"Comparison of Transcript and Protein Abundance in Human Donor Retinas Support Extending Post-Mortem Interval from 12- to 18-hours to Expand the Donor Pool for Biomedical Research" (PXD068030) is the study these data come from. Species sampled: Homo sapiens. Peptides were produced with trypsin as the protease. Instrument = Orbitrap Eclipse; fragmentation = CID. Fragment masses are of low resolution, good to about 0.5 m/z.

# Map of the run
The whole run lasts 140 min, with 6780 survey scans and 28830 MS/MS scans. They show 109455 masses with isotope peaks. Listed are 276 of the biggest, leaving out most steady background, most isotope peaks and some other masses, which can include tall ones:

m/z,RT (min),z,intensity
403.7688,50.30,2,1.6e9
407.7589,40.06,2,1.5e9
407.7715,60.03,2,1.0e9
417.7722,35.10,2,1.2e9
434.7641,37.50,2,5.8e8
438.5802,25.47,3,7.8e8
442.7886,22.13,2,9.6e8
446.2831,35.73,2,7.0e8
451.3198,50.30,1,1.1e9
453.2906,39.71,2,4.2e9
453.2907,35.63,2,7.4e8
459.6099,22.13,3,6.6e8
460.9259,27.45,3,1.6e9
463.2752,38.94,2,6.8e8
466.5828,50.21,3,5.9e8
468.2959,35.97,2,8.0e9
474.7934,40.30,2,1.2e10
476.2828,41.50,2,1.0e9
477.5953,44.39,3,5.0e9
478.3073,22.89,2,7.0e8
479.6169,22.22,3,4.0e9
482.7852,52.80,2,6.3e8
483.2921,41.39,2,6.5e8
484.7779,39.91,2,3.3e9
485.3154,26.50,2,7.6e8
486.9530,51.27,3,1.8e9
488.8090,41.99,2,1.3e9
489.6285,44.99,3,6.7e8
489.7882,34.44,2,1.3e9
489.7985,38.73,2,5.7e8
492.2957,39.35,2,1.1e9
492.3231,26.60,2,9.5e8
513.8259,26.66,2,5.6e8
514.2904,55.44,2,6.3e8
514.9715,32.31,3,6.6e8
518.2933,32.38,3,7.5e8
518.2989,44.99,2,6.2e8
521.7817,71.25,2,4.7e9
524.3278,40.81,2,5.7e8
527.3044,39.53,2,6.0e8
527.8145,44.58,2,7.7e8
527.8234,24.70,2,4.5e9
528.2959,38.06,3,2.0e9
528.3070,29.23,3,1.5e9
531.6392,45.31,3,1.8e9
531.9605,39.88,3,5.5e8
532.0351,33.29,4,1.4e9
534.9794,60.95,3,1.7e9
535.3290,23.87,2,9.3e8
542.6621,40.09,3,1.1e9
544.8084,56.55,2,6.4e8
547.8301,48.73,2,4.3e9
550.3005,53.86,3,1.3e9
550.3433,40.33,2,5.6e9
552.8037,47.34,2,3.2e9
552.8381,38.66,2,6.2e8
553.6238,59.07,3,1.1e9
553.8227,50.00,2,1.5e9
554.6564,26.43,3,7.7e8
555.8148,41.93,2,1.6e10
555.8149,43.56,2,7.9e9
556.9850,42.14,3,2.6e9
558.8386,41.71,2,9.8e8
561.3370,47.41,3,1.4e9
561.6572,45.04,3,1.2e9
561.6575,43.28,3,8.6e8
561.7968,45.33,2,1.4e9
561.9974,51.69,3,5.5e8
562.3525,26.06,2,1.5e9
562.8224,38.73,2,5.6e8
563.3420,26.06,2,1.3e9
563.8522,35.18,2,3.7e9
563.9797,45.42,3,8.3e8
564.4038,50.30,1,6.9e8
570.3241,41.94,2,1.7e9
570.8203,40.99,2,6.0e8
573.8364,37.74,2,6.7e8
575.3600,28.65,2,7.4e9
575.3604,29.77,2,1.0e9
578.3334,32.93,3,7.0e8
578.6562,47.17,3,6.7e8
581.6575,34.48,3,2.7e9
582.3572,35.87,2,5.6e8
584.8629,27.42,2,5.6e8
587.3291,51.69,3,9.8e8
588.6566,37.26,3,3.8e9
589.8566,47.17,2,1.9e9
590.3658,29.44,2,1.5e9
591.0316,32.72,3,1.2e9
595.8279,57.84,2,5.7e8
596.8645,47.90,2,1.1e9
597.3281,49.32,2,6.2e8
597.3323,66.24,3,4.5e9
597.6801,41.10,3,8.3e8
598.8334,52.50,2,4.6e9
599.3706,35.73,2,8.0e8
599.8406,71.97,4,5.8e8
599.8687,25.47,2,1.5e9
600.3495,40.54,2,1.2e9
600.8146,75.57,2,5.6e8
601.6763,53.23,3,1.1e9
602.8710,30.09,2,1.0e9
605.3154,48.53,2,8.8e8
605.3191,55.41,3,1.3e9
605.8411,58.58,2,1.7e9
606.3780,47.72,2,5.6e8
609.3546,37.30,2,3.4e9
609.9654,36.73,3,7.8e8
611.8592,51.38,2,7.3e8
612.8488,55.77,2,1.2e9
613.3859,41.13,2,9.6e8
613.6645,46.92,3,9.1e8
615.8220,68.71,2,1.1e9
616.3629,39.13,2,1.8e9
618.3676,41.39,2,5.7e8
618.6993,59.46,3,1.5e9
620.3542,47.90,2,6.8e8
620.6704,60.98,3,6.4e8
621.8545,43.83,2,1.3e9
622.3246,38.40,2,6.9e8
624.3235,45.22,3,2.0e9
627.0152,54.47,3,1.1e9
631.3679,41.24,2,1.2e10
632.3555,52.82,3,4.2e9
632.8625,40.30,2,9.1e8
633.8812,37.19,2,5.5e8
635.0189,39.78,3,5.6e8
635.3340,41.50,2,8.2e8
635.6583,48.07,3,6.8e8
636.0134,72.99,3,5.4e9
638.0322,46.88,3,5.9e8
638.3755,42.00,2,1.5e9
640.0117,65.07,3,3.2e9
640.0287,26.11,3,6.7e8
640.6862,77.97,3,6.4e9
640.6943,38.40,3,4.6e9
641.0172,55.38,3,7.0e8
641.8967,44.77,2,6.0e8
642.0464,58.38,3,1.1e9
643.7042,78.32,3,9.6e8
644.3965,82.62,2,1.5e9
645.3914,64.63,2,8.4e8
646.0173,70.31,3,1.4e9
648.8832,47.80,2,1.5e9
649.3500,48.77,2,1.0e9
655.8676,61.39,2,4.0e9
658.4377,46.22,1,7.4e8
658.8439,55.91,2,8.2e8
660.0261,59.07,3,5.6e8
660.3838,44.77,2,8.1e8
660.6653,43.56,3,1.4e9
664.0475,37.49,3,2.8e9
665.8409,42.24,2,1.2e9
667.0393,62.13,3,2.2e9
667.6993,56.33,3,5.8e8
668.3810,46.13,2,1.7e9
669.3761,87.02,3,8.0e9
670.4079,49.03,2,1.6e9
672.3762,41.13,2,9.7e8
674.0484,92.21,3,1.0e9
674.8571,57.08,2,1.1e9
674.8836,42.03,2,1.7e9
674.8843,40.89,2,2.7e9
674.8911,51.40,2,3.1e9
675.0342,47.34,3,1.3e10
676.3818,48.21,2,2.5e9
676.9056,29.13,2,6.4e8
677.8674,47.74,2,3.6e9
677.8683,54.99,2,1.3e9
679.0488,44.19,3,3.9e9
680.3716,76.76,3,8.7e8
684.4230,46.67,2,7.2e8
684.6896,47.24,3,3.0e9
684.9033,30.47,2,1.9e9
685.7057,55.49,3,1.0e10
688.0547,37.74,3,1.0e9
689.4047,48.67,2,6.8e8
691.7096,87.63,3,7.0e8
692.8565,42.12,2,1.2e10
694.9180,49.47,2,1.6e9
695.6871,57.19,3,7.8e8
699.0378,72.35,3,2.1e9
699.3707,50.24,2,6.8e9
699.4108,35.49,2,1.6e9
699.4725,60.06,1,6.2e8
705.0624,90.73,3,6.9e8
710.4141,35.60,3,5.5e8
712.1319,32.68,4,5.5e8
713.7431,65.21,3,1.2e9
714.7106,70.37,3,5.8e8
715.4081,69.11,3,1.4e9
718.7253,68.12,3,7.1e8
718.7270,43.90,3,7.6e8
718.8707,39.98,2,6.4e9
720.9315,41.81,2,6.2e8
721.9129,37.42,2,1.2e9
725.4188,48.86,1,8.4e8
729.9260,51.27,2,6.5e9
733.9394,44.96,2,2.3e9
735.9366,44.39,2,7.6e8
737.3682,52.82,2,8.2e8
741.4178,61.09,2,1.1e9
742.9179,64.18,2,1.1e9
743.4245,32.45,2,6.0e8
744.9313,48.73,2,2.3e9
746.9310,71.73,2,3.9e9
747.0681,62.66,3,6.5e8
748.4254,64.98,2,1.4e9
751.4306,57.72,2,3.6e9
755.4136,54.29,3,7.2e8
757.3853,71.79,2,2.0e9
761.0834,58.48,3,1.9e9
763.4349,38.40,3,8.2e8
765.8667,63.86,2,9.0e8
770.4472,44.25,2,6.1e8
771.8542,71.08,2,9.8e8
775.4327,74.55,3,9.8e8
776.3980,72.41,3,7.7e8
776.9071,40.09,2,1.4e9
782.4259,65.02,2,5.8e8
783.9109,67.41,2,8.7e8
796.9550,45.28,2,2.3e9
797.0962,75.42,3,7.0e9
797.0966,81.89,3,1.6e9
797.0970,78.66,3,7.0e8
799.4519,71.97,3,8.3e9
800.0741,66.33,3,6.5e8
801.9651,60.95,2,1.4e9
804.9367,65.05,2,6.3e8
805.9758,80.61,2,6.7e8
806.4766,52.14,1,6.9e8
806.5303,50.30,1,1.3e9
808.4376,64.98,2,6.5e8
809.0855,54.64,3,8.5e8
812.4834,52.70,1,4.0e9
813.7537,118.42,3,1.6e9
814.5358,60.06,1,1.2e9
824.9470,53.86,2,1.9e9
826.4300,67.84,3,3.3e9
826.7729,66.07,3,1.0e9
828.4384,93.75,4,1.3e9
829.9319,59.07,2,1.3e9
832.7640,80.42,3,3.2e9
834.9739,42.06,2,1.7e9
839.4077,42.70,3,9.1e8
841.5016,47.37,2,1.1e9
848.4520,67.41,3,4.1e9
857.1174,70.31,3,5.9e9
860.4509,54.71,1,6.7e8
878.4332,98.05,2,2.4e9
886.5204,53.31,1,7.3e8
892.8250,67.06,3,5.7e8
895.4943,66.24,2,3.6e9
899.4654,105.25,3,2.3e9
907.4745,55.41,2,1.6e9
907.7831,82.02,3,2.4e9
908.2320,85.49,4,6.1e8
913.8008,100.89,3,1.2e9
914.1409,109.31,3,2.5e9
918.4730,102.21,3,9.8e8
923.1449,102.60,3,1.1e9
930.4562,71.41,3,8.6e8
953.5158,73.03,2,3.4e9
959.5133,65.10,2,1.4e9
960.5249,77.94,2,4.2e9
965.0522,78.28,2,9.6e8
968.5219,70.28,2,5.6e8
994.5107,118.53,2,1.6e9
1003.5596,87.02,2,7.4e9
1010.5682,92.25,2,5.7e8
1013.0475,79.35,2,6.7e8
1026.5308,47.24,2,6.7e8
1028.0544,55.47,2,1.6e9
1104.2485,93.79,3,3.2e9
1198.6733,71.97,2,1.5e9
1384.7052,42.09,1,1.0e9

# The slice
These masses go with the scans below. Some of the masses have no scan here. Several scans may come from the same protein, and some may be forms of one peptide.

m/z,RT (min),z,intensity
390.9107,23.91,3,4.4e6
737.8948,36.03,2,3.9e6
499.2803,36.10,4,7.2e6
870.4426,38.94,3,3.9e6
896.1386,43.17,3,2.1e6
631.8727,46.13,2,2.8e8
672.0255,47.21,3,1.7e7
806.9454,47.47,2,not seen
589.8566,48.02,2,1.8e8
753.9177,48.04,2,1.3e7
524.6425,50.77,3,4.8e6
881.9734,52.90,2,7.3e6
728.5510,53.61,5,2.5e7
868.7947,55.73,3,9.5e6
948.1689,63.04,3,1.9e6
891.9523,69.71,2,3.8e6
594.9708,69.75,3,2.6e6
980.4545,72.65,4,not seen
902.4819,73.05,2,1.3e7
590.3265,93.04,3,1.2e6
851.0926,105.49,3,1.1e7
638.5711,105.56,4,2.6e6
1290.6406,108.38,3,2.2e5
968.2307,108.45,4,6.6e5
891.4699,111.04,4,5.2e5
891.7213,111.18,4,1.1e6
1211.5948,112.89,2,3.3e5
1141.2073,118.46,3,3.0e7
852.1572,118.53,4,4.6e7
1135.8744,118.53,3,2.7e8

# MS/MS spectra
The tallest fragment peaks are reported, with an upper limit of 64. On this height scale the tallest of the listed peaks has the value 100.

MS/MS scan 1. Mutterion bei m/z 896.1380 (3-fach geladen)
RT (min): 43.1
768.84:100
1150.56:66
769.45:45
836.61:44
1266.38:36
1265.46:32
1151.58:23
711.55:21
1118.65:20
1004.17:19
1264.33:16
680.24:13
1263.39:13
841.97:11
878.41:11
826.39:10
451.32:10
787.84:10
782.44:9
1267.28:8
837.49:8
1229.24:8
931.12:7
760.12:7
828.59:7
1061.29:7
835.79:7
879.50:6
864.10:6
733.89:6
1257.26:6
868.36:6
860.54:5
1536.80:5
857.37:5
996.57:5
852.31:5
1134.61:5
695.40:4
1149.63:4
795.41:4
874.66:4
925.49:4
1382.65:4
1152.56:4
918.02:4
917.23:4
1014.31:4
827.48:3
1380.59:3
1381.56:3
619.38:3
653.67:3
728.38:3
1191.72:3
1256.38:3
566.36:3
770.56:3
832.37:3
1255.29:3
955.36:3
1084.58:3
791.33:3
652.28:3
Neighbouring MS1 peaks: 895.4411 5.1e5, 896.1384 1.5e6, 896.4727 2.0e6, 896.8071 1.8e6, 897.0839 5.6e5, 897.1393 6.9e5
Assigned peaks:
  451.32 y1+ +K[TMTpro]
  566.36 y2+ +D
  695.40 y3+ +E
  826.39 y4+ +M
  925.49 y5+ +V
  1150.56 y7+ +PQ
  1265.46 y8+ +D
  1380.59 y9+ +D
  1004.17 y12++ +PPK[TMTpro]
  1134.61 y14++ +TC[Carbamidomethyl]
  680.24 b3+ +[TMTpro]-NTC[Carbamidomethyl]
  711.55 b7++
  1536.80 b8+ +D
  768.84 b8++
  931.12 b11++ +PQV
  996.57 b12++ +M
  1118.65 b14++ +ED
  857.37 b5-NH3+
  652.28 a3+
  827.48 y4+ M+1
  1151.58 y7+ M+1
  1381.56 y9+ M+1
ID: [TMTpro]-NTC[Carbamidomethyl]PPK[TMTpro]DDPQVMEDK[TMTpro], probability 0.99

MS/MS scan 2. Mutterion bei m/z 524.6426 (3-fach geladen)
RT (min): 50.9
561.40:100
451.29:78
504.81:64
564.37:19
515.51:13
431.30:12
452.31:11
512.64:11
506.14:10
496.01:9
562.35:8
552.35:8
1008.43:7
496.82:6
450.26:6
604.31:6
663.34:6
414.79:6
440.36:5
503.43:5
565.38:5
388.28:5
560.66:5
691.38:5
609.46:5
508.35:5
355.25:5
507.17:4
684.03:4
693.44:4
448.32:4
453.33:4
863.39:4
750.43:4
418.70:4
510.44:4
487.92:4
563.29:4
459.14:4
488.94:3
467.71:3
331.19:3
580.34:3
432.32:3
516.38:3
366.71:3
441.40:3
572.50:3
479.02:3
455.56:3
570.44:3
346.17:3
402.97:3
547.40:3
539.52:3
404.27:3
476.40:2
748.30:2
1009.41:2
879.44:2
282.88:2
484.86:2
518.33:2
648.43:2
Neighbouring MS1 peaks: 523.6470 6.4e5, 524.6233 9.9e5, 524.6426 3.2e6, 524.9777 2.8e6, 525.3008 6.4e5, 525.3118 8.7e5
Assigned peaks:
  451.29 y1+ +K[TMTpro]
  564.37 y2+ +L
  693.44 y3+ +E
  663.34 b4+
  750.43 b5+ +S
  879.44 b6+ +E
  1008.43 b7+ +E
  504.81 b7++
  561.40 b8++ +L
  431.30 b6-H2O++
  496.01 b7-H2O++
  452.31 y1+ M+1
  565.38 y2+ M+1
  1009.41 b7+ M+1
ID: [TMTpro]-ASSLSEELK[TMTpro], probability 0.70

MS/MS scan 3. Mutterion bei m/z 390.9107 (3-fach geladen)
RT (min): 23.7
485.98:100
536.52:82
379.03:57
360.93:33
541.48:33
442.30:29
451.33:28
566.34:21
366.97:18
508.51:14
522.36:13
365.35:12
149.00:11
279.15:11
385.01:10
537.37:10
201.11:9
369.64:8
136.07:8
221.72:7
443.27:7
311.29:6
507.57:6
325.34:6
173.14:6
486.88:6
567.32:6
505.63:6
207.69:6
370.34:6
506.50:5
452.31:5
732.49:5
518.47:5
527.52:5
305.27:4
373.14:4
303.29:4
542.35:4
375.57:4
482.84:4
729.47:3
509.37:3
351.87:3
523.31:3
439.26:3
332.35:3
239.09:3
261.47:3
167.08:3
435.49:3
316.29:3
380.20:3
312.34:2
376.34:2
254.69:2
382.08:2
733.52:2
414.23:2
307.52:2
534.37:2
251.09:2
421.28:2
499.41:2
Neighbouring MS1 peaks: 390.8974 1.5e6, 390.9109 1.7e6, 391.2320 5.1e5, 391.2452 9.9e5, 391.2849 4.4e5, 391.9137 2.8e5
Assigned peaks:
  451.33 y1+ +K[TMTpro]
  522.36 y2+ +A
  732.49 y4+ +PL
  366.97 y4++
  485.98 y6++ +TH
  536.52 y7++ +T
  201.11 b2+ +VT
  439.26 b4+ +TH
  360.93 b7++ +PLA
  173.14 a2+
  385.01 parent-H2O+++
  452.31 y1+ M+1
  523.31 y2+ M+1
  733.52 y4+ M+1
ID: VTTHPLAK[TMTpro], probability 0.98

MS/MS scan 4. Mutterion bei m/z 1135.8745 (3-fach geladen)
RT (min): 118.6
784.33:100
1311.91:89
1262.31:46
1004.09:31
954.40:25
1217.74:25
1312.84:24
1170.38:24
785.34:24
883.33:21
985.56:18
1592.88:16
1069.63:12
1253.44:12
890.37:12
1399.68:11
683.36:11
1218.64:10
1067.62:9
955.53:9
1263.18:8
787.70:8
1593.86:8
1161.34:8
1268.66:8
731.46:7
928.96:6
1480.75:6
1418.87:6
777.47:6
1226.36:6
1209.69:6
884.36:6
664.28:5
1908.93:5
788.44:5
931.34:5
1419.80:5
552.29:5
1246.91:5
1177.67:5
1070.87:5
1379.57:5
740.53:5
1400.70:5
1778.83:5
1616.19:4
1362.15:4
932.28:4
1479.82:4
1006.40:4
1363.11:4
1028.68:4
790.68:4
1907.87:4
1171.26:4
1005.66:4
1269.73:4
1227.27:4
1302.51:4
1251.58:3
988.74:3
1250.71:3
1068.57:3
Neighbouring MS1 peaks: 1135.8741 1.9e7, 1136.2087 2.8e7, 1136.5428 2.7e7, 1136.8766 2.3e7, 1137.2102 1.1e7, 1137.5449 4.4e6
Assigned peaks:
  552.29 y4+
  683.36 y5+ +M
  784.33 y6+ +T
  883.33 y7+ +V
  954.40 y8+ +A
  1067.62 y9+ +L
  1268.66 y11+ +NS
  1399.68 y12+ +M
  664.28 b3+ +[TMTpro]-MDL
  777.47 b4+ +I
  1005.66 b6+ +DL
  1479.82 b10+
  1592.88 b11+ +I
  1778.83 b13+ +DA
  890.37 b13++
  1907.87 b14+ +E
  1004.09 b15++ +V
  1069.63 b16++ +M
  1170.38 b18++ +NS
  1262.31 b20++ +LA
  1311.91 b21++ +V
  1250.71 y11-H2O+
  1251.58 y11-NH3+
  1480.75 y13-H2O+
  1908.93 y17-H2O+
  1217.74 b19-H2O++
  1253.44 b20-H2O++
  1418.87 b23-H2O++
  785.34 y6+ M+1
  884.36 y7+ M+1
  955.53 y8+ M+1
  1068.57 y9+ M+1
  1269.73 y11+ M+1
  1400.70 y12+ M+1
  1593.86 b11+ M+1
ID: [TMTpro]-MDLIDLEDETIDAEVMNSLAVTMDDFR, probability 0.99

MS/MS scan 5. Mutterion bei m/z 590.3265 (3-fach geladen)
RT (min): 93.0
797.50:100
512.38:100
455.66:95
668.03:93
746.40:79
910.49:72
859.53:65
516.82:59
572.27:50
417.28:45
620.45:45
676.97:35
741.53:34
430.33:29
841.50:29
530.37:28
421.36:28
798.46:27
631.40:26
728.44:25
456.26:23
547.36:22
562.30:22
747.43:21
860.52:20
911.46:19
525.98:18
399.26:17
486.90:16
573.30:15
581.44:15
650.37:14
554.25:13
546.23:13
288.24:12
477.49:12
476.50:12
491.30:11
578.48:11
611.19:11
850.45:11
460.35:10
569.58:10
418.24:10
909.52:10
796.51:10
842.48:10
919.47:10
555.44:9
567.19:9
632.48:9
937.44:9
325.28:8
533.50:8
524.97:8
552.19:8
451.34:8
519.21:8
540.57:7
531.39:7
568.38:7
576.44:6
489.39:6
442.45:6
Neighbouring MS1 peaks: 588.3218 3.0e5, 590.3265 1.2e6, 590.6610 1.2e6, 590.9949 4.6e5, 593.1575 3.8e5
Assigned peaks:
  288.24 y2+ +LR
  417.28 y3+ +E
  530.37 y4+ +L
  631.40 y5+ +T
  746.40 y6+ +D
  859.53 y7+ +I
  430.33 y7++
  486.90 y8++ +I
  650.37 b3+ +[TMTpro]-TED
  797.50 b4+ +F
  910.49 b5+ +I
  512.38 b6++ +I
  620.45 b8++ +DT
  676.97 b9++ +L
  741.53 b10++ +E
  668.03 b9-H2O++
  399.26 y3-H2O+ or b4++
  418.24 y3+ M+1
  531.39 y4+ M+1
  632.48 y5+ M+1
  747.43 y6+ M+1
  798.46 b4+ M+1
  860.52 y7+ M+1
  911.46 b5+ M+1
ID: [TMTpro]-TEDFIIDTLELR, probability 0.99

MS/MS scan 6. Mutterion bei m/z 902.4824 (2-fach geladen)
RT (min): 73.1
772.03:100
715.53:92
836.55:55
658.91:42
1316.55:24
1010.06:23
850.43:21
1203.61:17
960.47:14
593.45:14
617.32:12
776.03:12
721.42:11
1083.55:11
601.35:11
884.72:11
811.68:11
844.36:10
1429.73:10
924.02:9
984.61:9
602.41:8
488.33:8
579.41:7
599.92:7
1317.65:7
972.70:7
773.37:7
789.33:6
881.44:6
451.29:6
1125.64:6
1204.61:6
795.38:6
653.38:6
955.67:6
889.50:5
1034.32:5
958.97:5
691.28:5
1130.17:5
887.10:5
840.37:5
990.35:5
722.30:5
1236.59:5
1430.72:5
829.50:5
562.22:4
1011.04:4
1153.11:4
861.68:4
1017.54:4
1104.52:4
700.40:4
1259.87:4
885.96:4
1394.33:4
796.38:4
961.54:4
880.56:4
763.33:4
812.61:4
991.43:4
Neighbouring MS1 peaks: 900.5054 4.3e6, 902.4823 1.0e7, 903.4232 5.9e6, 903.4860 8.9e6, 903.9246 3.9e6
Assigned peaks:
  488.33 y4+
  601.35 y5+ +I
  700.40 y6+ +V
  844.36 y8+ +GS
  1083.55 y11+ +PAA
  721.42 b4+
  889.50 b6+ +PA
  960.47 b7+ +A
  1017.54 b8+ +G
  1104.52 b9+ +S
  1203.61 b10+ +V
  1316.55 b11+ +I
  1429.73 b12+ +L
  579.41 a3+
  722.30 b4+ M+1
  961.54 b7+ M+1
  1204.61 b10+ M+1
  1317.65 b11+ M+1
  1430.72 b12+ M+1
ID: [TMTpro]-AC[Carbamidomethyl]ANPAAGSVILLEN, probability 0.90

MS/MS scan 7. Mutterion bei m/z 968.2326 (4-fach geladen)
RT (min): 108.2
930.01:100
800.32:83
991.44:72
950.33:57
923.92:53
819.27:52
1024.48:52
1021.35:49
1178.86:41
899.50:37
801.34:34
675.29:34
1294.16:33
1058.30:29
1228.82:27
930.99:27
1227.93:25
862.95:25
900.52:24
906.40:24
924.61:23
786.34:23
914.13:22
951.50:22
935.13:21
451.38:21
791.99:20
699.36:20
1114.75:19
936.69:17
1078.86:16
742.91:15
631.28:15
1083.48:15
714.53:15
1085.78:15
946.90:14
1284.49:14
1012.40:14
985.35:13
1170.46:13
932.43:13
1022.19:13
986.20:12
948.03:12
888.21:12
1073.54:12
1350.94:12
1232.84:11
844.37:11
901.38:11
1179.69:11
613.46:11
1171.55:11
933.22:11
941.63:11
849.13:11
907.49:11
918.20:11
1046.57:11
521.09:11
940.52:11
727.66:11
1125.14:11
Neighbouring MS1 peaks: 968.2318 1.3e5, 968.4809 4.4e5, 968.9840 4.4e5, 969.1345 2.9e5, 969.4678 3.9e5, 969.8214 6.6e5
Assigned peaks:
  699.36 y5+
  800.32 y6+ +T
  899.50 y7+ +V
  1083.48 y9+ +LA
  1170.46 y10+ +S
  1284.49 y11+ +N
  613.46 b5++
  727.66 b7++ +DL
  791.99 b8++ +E
  914.13 b10++ +DE
  1021.35 b12++ +TI
  1178.86 b15++ +DAE
  1350.94 b18++ +VMN
  801.34 y6+ M+1
  900.52 y7+ M+1
  1171.55 y10+ M+1
ID: [TMTpro]-K[TMTpro]M[Oxidation]DLIDLEDETIDAEVMNSLAVTM[Oxidation]DDFR, probability 0.98

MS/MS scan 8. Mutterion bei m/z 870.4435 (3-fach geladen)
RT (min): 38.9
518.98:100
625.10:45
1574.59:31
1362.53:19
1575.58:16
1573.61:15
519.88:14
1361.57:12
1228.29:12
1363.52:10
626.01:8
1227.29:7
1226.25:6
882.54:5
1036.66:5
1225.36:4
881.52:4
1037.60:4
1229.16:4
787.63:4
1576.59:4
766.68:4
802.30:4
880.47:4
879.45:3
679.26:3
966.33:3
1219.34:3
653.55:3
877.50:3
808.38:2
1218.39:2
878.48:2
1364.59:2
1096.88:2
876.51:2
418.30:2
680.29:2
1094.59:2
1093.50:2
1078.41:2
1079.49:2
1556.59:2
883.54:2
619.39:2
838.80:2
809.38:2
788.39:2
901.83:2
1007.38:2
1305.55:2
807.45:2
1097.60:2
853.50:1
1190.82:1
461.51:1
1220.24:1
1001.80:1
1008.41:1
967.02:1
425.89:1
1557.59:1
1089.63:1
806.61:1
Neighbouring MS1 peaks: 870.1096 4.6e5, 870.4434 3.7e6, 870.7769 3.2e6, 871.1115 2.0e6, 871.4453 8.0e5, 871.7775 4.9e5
Assigned peaks:
  679.26 y6+
  808.38 y7+ +E
  879.45 y8+ +A
  1361.57 y13+
  1573.61 y15+ +PD
  787.63 y15++
  880.47 y17++ +AD
  1096.88 y18++ +K[TMTpro]
  1036.66 b4+
  518.98 b4++
  625.10 b6++ +PD
  653.55 b7++ +G
  766.68 b9++ +PE
  802.30 b10++ +A
  966.33 b13++ +QAE
  1218.39 b18++
ID: [TMTpro]-IK[TMTpro]ADPDGPEAQAEAC[Carbamidomethyl]SGER, probability 0.99

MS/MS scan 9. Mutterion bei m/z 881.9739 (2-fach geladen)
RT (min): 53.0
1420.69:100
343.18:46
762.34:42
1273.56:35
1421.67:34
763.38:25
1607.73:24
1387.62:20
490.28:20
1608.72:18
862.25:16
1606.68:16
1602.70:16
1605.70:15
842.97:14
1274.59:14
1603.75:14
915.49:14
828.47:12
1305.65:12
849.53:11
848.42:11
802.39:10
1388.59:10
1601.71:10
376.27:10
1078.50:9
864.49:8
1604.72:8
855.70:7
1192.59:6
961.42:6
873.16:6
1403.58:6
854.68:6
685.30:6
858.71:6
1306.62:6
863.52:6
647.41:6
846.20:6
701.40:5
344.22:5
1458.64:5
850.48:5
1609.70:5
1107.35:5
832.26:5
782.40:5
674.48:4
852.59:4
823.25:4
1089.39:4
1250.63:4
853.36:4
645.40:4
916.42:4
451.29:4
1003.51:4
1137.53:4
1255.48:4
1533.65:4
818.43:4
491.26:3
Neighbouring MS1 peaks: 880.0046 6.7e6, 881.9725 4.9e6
Assigned peaks:
  343.18 y3+ +PAR
  685.30 y6+ +NID
  848.42 y7+ +Y
  961.42 y8+ +I
  1089.39 y9+ +Q
  1273.56 y11+ +PS
  1387.62 y12+ +N
  376.27 b1+ +[TMTpro]-A
  490.28 b2+ +N
  674.48 b4+ +PS
  802.39 b5+ +Q
  915.49 b6+ +I
  1078.50 b7+ +Y
  1192.59 b8+ +N
  1305.65 b9+ +I
  1420.69 b10+ +D
  1403.58 b10-NH3+
  873.16 parent-H2O++
  491.26 b2+ M+1
  916.42 b6+ M+1
  1274.59 y11+ M+1
  1306.62 b9+ M+1
  1388.59 y12+ M+1
  1421.67 b10+ M+1
ID: [TMTpro]-ANPSQIYNIDPAR, probability 0.99

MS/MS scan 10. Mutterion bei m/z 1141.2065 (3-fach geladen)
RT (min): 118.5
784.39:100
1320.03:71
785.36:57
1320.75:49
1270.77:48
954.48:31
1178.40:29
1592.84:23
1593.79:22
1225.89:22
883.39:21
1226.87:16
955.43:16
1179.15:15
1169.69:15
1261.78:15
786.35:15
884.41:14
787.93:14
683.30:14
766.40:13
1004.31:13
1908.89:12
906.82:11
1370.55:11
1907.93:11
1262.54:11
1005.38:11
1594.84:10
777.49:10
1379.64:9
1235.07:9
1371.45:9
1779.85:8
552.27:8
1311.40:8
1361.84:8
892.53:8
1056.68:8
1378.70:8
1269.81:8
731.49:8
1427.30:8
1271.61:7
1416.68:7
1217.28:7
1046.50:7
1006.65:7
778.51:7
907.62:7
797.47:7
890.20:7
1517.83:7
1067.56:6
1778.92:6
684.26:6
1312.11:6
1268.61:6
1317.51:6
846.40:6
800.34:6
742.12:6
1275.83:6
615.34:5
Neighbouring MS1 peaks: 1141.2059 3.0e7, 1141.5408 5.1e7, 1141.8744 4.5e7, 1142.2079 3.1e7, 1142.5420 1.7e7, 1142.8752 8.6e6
Compared with scan 4, this peptide measures about 16.00 Da heavier. Recurring here: scan 4's b15++, y4+, y5+, y6+, y7+, y8+, y9+ and y11+. Moved by the same mass, divided by the ion's charge: that scan's b18++ to 1178.40, b21++ to 1320.03.
Assigned peaks:
  552.27 y4+
  683.30 y5+ +M
  784.39 y6+ +T
  883.39 y7+ +V
  954.48 y8+ +A
  1067.56 y9+ +L
  1268.61 y11+ +NS
  1379.64 y24++
  777.49 b4+
  892.53 b5+ +D
  1378.70 b9+
  1592.84 b11+ +TI
  1778.92 b13+ +DA
  890.20 b13++
  1907.93 b14+ +E
  1004.31 b15++ +V
  1178.40 b18++ +M[Oxidation]NS
  1235.07 b19++ +L
  1320.03 b21++ +AV
  766.40 y6-H2O+
  1225.89 b19-H2O++
  1370.55 b22++ or y24-H2O++
  684.26 y5+ M+1
  785.36 y6+ M+1
  884.41 y7+ M+1
  955.43 y8+ M+1
  1593.79 b11+ M+1
  1779.85 b13+ M+1
  1908.89 b14+ M+1
ID: [TMTpro]-MDLIDLEDETIDAEVM[Oxidation]NSLAVTMDDFR, probability 0.99

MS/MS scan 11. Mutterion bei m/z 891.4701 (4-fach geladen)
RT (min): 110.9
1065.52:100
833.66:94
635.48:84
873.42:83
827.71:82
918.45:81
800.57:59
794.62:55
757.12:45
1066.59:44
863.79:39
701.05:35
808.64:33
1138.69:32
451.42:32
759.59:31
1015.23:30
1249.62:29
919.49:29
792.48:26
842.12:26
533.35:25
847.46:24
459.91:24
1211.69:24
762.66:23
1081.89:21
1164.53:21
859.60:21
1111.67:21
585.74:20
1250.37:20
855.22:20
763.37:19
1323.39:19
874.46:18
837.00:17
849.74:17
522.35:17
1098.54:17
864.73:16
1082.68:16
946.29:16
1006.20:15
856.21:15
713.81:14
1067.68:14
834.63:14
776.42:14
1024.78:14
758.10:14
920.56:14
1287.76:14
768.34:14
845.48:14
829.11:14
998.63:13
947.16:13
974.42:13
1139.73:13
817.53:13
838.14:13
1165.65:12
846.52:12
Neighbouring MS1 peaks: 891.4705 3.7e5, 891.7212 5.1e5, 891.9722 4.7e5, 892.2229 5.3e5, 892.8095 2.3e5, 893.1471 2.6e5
Assigned peaks:
  918.45 y7+
  459.91 y7++
  1065.52 y8+ +F
  533.35 y8++
  1164.53 y9+ +V
  817.53 y13++
  974.42 y16++ +EGQ
  1081.89 y18++ +NT
  1138.69 y19++ +L
  859.60 b5+
  1287.76 b9+
  1015.23 b16++
  1249.62 b20++
  1323.39 b21++ +F
  919.49 y7+ M+1
  1066.59 y8+ M+1
  1165.65 y9+ M+1
ID: [TMTpro]-ENVVLEVTVLNTEGQVQELVFPQEEYPR, probability 0.90

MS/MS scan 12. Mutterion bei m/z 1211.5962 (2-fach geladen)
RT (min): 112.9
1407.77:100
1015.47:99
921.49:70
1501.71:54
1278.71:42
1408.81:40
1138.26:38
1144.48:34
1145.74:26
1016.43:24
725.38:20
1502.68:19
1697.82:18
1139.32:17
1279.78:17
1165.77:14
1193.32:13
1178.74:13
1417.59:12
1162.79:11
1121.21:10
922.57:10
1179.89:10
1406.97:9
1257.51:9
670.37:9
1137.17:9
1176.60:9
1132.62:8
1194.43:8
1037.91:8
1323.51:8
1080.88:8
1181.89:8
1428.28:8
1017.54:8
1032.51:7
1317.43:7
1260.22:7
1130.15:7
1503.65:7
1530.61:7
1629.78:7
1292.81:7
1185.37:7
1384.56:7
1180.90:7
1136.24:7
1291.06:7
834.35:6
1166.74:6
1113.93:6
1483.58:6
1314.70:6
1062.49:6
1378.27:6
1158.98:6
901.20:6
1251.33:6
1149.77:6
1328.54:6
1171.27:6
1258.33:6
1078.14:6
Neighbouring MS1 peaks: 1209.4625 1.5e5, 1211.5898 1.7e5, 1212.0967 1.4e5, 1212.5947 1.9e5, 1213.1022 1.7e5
Assigned peaks:
  1015.47 y8+
  1144.48 y9+ +E
  1257.51 y10+ +I
  1501.71 y12+ +PF
  1697.82 y14+ +PV
  725.38 b4+
  921.49 b6+ +PV
  1165.77 b8+ +PF
  1278.71 b9+ +I
  1407.77 b10+ +E
  922.57 b6+ M+1
  1016.43 y8+ M+1
  1166.74 b8+ M+1
  1258.33 y10+ M+1
  1279.78 b9+ M+1
  1408.81 b10+ M+1
  1502.68 y12+ M+1
ID: [TMTpro]-YAGEPVPFIEPPESFEFY, probability 0.90

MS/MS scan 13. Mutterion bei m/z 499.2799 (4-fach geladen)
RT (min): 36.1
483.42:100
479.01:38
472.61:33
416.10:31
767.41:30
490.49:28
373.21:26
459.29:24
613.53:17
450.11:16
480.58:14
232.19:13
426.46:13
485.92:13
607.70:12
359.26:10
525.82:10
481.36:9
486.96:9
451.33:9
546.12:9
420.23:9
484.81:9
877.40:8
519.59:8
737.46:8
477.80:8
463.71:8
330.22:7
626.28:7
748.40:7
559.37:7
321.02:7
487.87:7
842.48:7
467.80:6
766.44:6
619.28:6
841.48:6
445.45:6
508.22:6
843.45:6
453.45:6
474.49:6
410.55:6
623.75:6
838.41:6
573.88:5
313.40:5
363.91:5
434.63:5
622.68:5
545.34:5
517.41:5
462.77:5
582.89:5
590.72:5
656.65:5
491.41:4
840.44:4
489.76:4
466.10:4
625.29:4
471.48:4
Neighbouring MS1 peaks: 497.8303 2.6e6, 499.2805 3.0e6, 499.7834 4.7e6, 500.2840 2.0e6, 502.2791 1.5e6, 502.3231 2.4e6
Assigned peaks:
  359.26 y3+ +ALR
  472.61 y4+ +L
  619.28 y5+ +M[Oxidation]
  748.40 y6+ +E
  877.40 y7+ +E
  420.23 y10+++ +NHE
  737.46 b1+ +[TMTpro]-K[TMTpro]
  426.46 b2++ +N
  459.29 b6+++
  546.12 b8+++ +M[Oxidation]L
  607.70 b10+++ +AL
ID: [TMTpro]-K[TMTpro]NHEEEM[Oxidation]LALR, probability 0.70

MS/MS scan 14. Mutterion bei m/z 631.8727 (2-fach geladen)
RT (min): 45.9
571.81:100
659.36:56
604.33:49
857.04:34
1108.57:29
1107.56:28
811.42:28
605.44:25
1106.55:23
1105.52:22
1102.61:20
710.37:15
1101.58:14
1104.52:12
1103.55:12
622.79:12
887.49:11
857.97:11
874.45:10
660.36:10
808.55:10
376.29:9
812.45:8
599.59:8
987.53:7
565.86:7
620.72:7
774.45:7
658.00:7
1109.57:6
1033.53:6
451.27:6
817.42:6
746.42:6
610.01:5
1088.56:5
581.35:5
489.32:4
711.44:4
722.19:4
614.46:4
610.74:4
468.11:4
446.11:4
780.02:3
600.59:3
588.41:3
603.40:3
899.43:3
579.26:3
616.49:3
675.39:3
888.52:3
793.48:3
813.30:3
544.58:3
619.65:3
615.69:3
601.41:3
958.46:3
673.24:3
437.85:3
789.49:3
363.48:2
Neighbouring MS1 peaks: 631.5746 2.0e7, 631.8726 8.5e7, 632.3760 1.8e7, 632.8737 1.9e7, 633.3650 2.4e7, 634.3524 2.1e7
Assigned peaks:
  446.11 y4+
  588.41 y6+ +AA
  659.36 y7+ +A
  774.45 y8+ +D
  887.49 y9+ +L
  376.29 b1+ +[TMTpro]-A
  489.32 b2+ +L
  604.33 b3+ +D
  675.39 b4+ +A
  746.42 b5+ +A
  817.42 b6+ +A
  874.45 b7+ +G
  987.53 b8+ +I
  1088.56 b9+ +T
  789.49 a6+
  622.79 parent-H2O++
  605.44 b3+ M+1
  660.36 y7+ M+1
  888.52 y9+ M+1
ID: [TMTpro]-ALDAAAGITR, probability 0.99

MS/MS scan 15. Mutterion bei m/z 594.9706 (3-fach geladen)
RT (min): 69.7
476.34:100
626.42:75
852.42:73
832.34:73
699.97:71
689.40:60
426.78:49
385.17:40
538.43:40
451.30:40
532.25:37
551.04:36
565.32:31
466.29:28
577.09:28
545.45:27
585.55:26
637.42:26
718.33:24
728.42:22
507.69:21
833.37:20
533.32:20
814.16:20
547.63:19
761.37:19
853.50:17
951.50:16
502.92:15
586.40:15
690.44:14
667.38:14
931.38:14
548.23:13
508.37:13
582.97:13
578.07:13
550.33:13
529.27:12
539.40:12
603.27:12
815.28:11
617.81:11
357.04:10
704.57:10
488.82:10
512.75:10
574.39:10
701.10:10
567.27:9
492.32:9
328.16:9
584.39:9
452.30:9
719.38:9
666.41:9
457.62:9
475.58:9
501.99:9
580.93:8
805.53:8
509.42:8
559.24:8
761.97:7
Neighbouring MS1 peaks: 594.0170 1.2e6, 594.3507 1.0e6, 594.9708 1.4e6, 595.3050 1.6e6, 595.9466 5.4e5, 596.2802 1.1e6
Assigned peaks:
  328.16 y3+ +TAH
  385.17 y4+ +G
  532.25 y5+ +F
  603.27 y6+ +A
  718.33 y7+ +D
  832.34 y8+ +N
  931.38 y9+ +V
  466.29 y9++
  548.23 y10++ +Y
  689.40 b4+
  852.42 b5+ +Y
  951.50 b6+ +V
  626.42 b9++ +NDA
  699.97 b10++ +F
  728.42 b11++ +G
  805.53 b13-H2O++
  690.44 b4+ M+1
  719.38 y7+ M+1
  833.37 y8+ M+1
  853.50 b5+ M+1
ID: [TMTpro]-LGDVYVNDAFGTAH, probability 0.99

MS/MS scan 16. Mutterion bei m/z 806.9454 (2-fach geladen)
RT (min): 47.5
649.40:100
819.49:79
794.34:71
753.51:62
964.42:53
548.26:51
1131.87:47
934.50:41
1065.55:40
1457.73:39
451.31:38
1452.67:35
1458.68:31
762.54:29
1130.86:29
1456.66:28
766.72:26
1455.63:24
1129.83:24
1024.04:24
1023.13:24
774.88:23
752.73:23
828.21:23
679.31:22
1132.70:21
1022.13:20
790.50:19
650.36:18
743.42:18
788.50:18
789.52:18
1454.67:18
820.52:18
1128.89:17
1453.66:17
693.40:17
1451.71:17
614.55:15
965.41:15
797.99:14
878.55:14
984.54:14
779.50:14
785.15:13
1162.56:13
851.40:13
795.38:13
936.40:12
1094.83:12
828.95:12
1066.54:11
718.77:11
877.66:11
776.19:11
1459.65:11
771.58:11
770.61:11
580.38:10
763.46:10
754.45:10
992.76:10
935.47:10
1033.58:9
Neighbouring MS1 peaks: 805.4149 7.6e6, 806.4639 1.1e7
Assigned peaks:
  451.31 y1+ +K[TMTpro]
  649.40 y3+ +PT
  762.54 y4+ +L
  819.49 y5+ +G
  934.50 y6+ +N[Deamidated]
  1065.55 y7+ +M
  548.26 b3+ +[TMTpro]-GAD
  679.31 b4+ +M
  794.34 b5+ +N[Deamidated]
  851.40 b6+ +G
  964.42 b7+ +L
  1162.56 b9+ +PT
  936.40 a7+
  797.99 parent-H2O++
  650.36 y3+ M+1
  763.46 y4+ M+1
  795.38 b5+ M+1
  820.52 y5+ M+1
  935.47 y6+ M+1
  965.41 b7+ M+1
  1066.54 y7+ M+1
ID: [TMTpro]-GADMN[Deamidated]GLPTK[TMTpro], probability 0.99

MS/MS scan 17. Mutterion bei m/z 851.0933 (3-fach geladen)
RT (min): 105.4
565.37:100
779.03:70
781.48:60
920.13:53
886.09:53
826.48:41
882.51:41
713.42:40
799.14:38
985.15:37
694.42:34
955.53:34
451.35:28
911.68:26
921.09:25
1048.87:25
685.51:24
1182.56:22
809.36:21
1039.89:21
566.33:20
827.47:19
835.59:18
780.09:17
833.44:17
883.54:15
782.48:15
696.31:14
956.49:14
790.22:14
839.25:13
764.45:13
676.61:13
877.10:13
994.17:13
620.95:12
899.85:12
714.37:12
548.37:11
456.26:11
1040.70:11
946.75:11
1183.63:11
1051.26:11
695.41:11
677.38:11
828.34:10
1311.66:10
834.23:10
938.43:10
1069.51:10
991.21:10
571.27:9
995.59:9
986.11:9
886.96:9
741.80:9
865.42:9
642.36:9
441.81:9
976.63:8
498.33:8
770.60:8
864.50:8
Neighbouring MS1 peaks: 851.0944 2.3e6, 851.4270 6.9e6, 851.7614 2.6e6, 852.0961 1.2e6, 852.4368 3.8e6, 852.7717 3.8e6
Assigned peaks:
  451.35 y1+ +K[TMTpro]
  565.37 y2+ +N
  694.42 y3+ +E
  781.48 y4+ +S
  882.51 y5+ +T
  441.81 y5++
  995.59 y6+ +L
  498.33 y6++
  620.95 y8++ +NM
  685.51 y9++ +E
  799.14 y11++ +NI
  920.13 y13++ +IE
  991.21 y15++ +AA
  1048.87 y16++ +D
  456.26 b4+
  571.27 b5+ +D
  642.36 b6+ +A
  826.48 b8+ +AI
  1069.51 b10+ +EN
  1182.56 b11+ +I
  1311.66 b12+ +E
  779.03 b14++ +NM
  835.59 b15++ +L
  886.09 b16++ +T
  994.17 b18++ +SE
  1051.26 b19++ +N
  548.37 y2-NH3+
  764.45 y4-NH3+
  864.50 y5-H2O+
  696.31 b7-NH3+
  809.36 b8-NH3+
  938.43 b9-NH3+
  877.10 b16-H2O++
  985.15 b18-H2O++
  713.42 b13++ or b7+
  955.53 y14++ or b9+
  566.33 y2+ M+1
  695.41 y3+ M+1
  782.48 y4+ M+1
  827.47 b8+ M+1
  883.54 y5+ M+1
  1183.63 b11+ M+1
ID: NNNIDAAIENIENMLTSENK[TMTpro], probability 0.99

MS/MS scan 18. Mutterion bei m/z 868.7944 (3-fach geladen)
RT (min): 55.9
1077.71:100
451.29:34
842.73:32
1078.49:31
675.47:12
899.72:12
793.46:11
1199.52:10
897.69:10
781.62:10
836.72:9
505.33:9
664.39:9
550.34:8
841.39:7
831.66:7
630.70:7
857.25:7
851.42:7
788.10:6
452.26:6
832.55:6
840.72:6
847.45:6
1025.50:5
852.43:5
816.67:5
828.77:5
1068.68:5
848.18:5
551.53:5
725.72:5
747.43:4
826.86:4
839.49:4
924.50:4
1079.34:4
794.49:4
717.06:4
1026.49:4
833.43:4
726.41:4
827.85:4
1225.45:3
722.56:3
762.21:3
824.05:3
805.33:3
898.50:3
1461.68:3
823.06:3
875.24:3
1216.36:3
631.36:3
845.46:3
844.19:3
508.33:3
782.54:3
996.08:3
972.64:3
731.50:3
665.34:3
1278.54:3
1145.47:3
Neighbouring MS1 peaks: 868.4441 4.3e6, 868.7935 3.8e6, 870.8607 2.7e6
Assigned peaks:
  451.29 y1+ +K[TMTpro]
  550.34 y2+ +V
  664.39 y3+ +N
  793.46 y4+ +E
  924.50 y5+ +M
  1025.50 y6+ +T
  836.72 y13++
  505.33 b2+ +[TMTpro]-TV
  675.47 b12++
  1077.71 b19++
  781.62 b14-H2O++
  897.69 b16-H2O++
  452.26 y1+ M+1
  665.34 y3+ M+1
  794.49 y4+ M+1
  1026.49 y6+ M+1
ID: [TMTpro]-TVPGATTTSSAATETMENVK[TMTpro], probability 0.99

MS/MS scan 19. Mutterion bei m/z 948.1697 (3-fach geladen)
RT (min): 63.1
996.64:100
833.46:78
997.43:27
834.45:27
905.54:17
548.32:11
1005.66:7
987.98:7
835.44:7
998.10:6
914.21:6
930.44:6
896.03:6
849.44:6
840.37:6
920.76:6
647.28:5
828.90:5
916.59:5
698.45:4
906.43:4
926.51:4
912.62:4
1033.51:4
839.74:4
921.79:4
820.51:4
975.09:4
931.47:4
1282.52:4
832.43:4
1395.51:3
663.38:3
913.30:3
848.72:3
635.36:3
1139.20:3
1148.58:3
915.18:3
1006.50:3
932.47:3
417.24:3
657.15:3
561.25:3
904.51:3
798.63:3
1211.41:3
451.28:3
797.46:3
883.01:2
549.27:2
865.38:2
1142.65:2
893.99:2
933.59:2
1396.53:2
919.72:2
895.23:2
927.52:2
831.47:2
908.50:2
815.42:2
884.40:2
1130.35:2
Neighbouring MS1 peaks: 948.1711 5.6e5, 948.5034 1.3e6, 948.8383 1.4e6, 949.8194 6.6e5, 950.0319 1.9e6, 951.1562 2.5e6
Assigned peaks:
  451.28 y1+ +K[TMTpro]
  548.32 y2+ +P
  833.46 y5+ +PTS
  1033.51 y7+ +TV
  663.38 b4+
  865.38 b6+ +SD
  1211.41 b10+
  1282.52 b11+ +A
  1395.51 b12+ +L
  820.51 b14++ +R[Deamidated]S
  905.54 b16++ +GL
  1005.66 b18++ +TV
  996.64 b18-H2O++
  549.27 y2+ M+1
  834.45 y5+ M+1
  1396.53 b12+ M+1
ID: [TMTpro]-GDSVSDSGSDALR[Deamidated]SGLTVPTSPK[TMTpro], probability 0.90

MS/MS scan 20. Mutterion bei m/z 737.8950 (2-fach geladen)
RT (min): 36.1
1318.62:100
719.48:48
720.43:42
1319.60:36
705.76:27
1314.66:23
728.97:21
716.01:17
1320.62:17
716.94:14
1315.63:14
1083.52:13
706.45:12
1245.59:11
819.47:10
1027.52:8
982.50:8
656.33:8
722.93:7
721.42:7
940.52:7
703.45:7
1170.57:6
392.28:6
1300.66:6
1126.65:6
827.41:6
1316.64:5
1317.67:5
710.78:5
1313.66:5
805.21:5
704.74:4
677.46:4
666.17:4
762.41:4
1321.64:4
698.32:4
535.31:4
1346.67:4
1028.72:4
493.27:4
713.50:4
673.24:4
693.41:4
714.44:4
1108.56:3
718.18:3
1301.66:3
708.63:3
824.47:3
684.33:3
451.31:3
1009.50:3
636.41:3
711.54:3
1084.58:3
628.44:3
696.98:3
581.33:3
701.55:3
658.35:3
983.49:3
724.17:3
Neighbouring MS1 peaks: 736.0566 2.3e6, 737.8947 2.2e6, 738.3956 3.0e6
Assigned peaks:
  535.31 y5+
  762.41 y8+ +GGL
  819.47 y9+ +G
  982.50 y10+ +Y
  1083.52 y11+ +T
  392.28 b1+ +[TMTpro]-S
  493.27 b2+ +T
  656.33 b3+ +Y
  713.50 b4+ +G
  827.41 b6+ +GG
  940.52 b7+ +L
  1027.52 b8+ +S
  1126.65 b9+ +V
  1300.66 b11+ +SS
  1009.50 b8-H2O+
  1108.56 b9-H2O+
  628.44 a3+
  728.97 parent-H2O++
  983.49 y10+ M+1
  1028.72 b8+ M+1
  1084.58 y11+ M+1
  1301.66 b11+ M+1
ID: [TMTpro]-STYGGGLSVSSR, probability 0.99

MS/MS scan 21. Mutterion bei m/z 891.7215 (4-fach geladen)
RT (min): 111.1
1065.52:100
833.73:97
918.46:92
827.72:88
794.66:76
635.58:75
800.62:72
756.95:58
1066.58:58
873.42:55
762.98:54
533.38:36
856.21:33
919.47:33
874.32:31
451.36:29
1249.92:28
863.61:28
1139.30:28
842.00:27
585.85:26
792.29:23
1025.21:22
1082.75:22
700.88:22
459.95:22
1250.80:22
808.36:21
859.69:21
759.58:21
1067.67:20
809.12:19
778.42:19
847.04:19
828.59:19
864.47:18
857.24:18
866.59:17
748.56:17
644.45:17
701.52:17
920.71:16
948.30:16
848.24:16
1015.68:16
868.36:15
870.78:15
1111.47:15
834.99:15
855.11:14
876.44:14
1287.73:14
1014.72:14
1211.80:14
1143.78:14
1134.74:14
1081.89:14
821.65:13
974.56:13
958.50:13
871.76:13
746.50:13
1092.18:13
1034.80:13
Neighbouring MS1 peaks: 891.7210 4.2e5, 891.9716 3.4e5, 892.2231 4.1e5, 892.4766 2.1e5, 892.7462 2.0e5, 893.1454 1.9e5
Assigned peaks:
  918.46 y7+
  459.95 y7++
  1065.52 y8+ +F
  533.38 y8++
  974.56 y16++
  1025.21 y17++ +T
  1081.89 y18++ +N
  746.50 b4+
  859.69 b5+ +L
  1287.73 b9+
  1143.78 b18++
  1249.92 b20++ +LV
  1134.74 b18-H2O++
  919.47 y7+ M+1
  1066.58 y8+ M+1
ID: [TMTpro]-ENVVLEVTVLNTEGQVQELVFPQEEYPR with an M+1 precursor, probability 0.90

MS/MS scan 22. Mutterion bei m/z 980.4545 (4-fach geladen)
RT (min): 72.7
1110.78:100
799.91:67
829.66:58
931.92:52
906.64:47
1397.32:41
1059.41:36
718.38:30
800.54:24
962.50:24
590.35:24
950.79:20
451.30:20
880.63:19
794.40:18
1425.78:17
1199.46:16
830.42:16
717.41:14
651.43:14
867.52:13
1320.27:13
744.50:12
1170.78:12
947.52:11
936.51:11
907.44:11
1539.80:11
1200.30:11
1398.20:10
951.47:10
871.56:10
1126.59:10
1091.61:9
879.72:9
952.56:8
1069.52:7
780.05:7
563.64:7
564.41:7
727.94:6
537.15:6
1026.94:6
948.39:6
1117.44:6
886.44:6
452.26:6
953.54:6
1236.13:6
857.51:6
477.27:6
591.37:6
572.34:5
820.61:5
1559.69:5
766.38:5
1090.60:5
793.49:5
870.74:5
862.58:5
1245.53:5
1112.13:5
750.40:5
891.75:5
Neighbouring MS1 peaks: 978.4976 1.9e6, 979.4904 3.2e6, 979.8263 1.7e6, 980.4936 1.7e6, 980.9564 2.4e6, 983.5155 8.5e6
Assigned peaks: none made
ID: not identified

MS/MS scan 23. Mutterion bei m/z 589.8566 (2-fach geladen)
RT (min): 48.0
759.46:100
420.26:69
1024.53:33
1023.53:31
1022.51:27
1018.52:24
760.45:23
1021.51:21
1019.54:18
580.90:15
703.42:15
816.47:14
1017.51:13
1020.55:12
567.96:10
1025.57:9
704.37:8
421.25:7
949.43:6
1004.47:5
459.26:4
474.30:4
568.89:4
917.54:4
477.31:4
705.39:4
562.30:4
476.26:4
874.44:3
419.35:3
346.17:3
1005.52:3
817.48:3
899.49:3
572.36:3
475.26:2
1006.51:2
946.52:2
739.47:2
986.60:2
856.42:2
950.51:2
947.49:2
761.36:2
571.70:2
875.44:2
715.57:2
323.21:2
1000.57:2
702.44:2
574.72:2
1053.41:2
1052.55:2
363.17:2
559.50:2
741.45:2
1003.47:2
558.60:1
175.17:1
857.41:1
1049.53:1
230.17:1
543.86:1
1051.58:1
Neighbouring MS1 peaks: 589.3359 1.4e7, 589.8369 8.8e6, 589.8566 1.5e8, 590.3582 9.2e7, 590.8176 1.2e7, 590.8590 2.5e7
Assigned peaks:
  363.17 y3+ +TSR
  476.26 y4+ +L
  759.46 y7+ +GLI
  420.26 b1+ +[TMTpro]-D
  477.31 b2+ +G
  703.42 b4+ +LI
  816.47 b5+ +L
  917.54 b6+ +T
  1004.47 b7+ +S
  346.17 y3-NH3+
  899.49 b6-H2O+
  986.60 b7-H2O+
  562.30 a3+
  580.90 parent-H2O++
  421.25 b1+ M+1
  704.37 b4+ M+1
  760.45 y7+ M+1
  817.48 b5+ M+1
  1005.52 b7+ M+1
ID: [TMTpro]-DGLILTSR, probability 0.99

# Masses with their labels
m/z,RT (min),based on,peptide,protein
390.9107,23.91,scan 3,VTTHPLAK[TMTpro],PARK7
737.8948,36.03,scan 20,[TMTpro]-STYGGGLSVSSR,"KRT16 (or a close relative), a contaminant"
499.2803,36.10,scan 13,[TMTpro]-K[TMTpro]NHEEEM[Oxidation]LALR (uncertain),"KRT16 (or a close relative), a contaminant, if the peptide is right"
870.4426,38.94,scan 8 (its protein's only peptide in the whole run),[TMTpro]-IK[TMTpro]ADPDGPEAQAEAC[Carbamidomethyl]SGER,NHP2 (rests on one peptide)
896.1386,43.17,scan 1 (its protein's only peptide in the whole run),[TMTpro]-NTC[Carbamidomethyl]PPK[TMTpro]DDPQVMEDK[TMTpro],PRR3 (rests on one peptide)
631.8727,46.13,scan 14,[TMTpro]-ALDAAAGITR,REEP6
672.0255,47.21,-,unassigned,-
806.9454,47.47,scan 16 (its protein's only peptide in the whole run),[TMTpro]-GADMN[Deamidated]GLPTK[TMTpro],C18orf32 (rests on one peptide)
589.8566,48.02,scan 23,[TMTpro]-DGLILTSR,PARK7
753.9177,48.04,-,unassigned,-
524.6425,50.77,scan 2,[TMTpro]-ASSLSEELK[TMTpro] (uncertain),-
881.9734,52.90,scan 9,[TMTpro]-ANPSQIYNIDPAR,SARS2
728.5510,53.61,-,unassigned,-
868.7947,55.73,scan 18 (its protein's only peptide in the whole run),[TMTpro]-TVPGATTTSSAATETMENVK[TMTpro],TAF4 (rests on one peptide)
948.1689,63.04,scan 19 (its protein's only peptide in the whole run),[TMTpro]-GDSVSDSGSDALR[Deamidated]SGLTVPTSPK[TMTpro],PDCD4 (rests on one peptide)
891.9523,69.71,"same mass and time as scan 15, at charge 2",[TMTpro]-LGDVYVNDAFGTAH,PGK1 (or a close relative)
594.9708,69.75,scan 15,[TMTpro]-LGDVYVNDAFGTAH,PGK1 (or a close relative)
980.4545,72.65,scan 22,unassigned,-
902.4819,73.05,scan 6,[TMTpro]-AC[Carbamidomethyl]ANPAAGSVILLEN,PGK1
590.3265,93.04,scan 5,[TMTpro]-TEDFIIDTLELR,EXOSC10
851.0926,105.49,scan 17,NNNIDAAIENIENMLTSENK[TMTpro],LRPPRC
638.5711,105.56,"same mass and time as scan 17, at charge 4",NNNIDAAIENIENMLTSENK[TMTpro],LRPPRC
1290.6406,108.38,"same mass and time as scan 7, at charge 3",[TMTpro]-K[TMTpro]M[Oxidation]DLIDLEDETIDAEVMNSLAVTM[Oxidation]DDFR,VCP
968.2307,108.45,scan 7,[TMTpro]-K[TMTpro]M[Oxidation]DLIDLEDETIDAEVMNSLAVTM[Oxidation]DDFR,VCP
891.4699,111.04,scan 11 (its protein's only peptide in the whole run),[TMTpro]-ENVVLEVTVLNTEGQVQELVFPQEEYPR,ADGRL1 (rests on one peptide)
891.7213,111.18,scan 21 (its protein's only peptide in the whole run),[TMTpro]-ENVVLEVTVLNTEGQVQELVFPQEEYPR with an M+1 precursor,ADGRL1 (rests on one peptide)
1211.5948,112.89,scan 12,[TMTpro]-YAGEPVPFIEPPESFEFY,LRPPRC
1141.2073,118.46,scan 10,[TMTpro]-MDLIDLEDETIDAEVM[Oxidation]NSLAVTMDDFR,VCP
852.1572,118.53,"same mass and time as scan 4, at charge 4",[TMTpro]-MDLIDLEDETIDAEVMNSLAVTMDDFR,VCP
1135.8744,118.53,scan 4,[TMTpro]-MDLIDLEDETIDAEVMNSLAVTMDDFR,VCP

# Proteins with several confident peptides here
- Scans 3 and 23: 2 peptides of Parkinson disease protein 7 (PARK7, Q99497). These scans cover residues 123-130 and 149-156 of its 189 residues.
- Scans 4, 7 and 10: 2 peptides of Transitional endoplasmic reticulum ATPase (VCP, P55072). These scans cover residues 426-453 of its 806 residues.
- Scans 6 and 15: 2 peptides of Phosphoglycerate kinase 1 (PGK1, P00558). These scans cover residues 107-121 and 157-170 of its 417 residues. 1 of the peptides could also come from a close relative.
- Scans 12 and 17: 2 peptides of Leucine-rich PPR motif-containing protein, mitochondrial (LRPPRC, P42704). These scans cover residues 1190-1209 and 1365-1382 of its 1394 residues.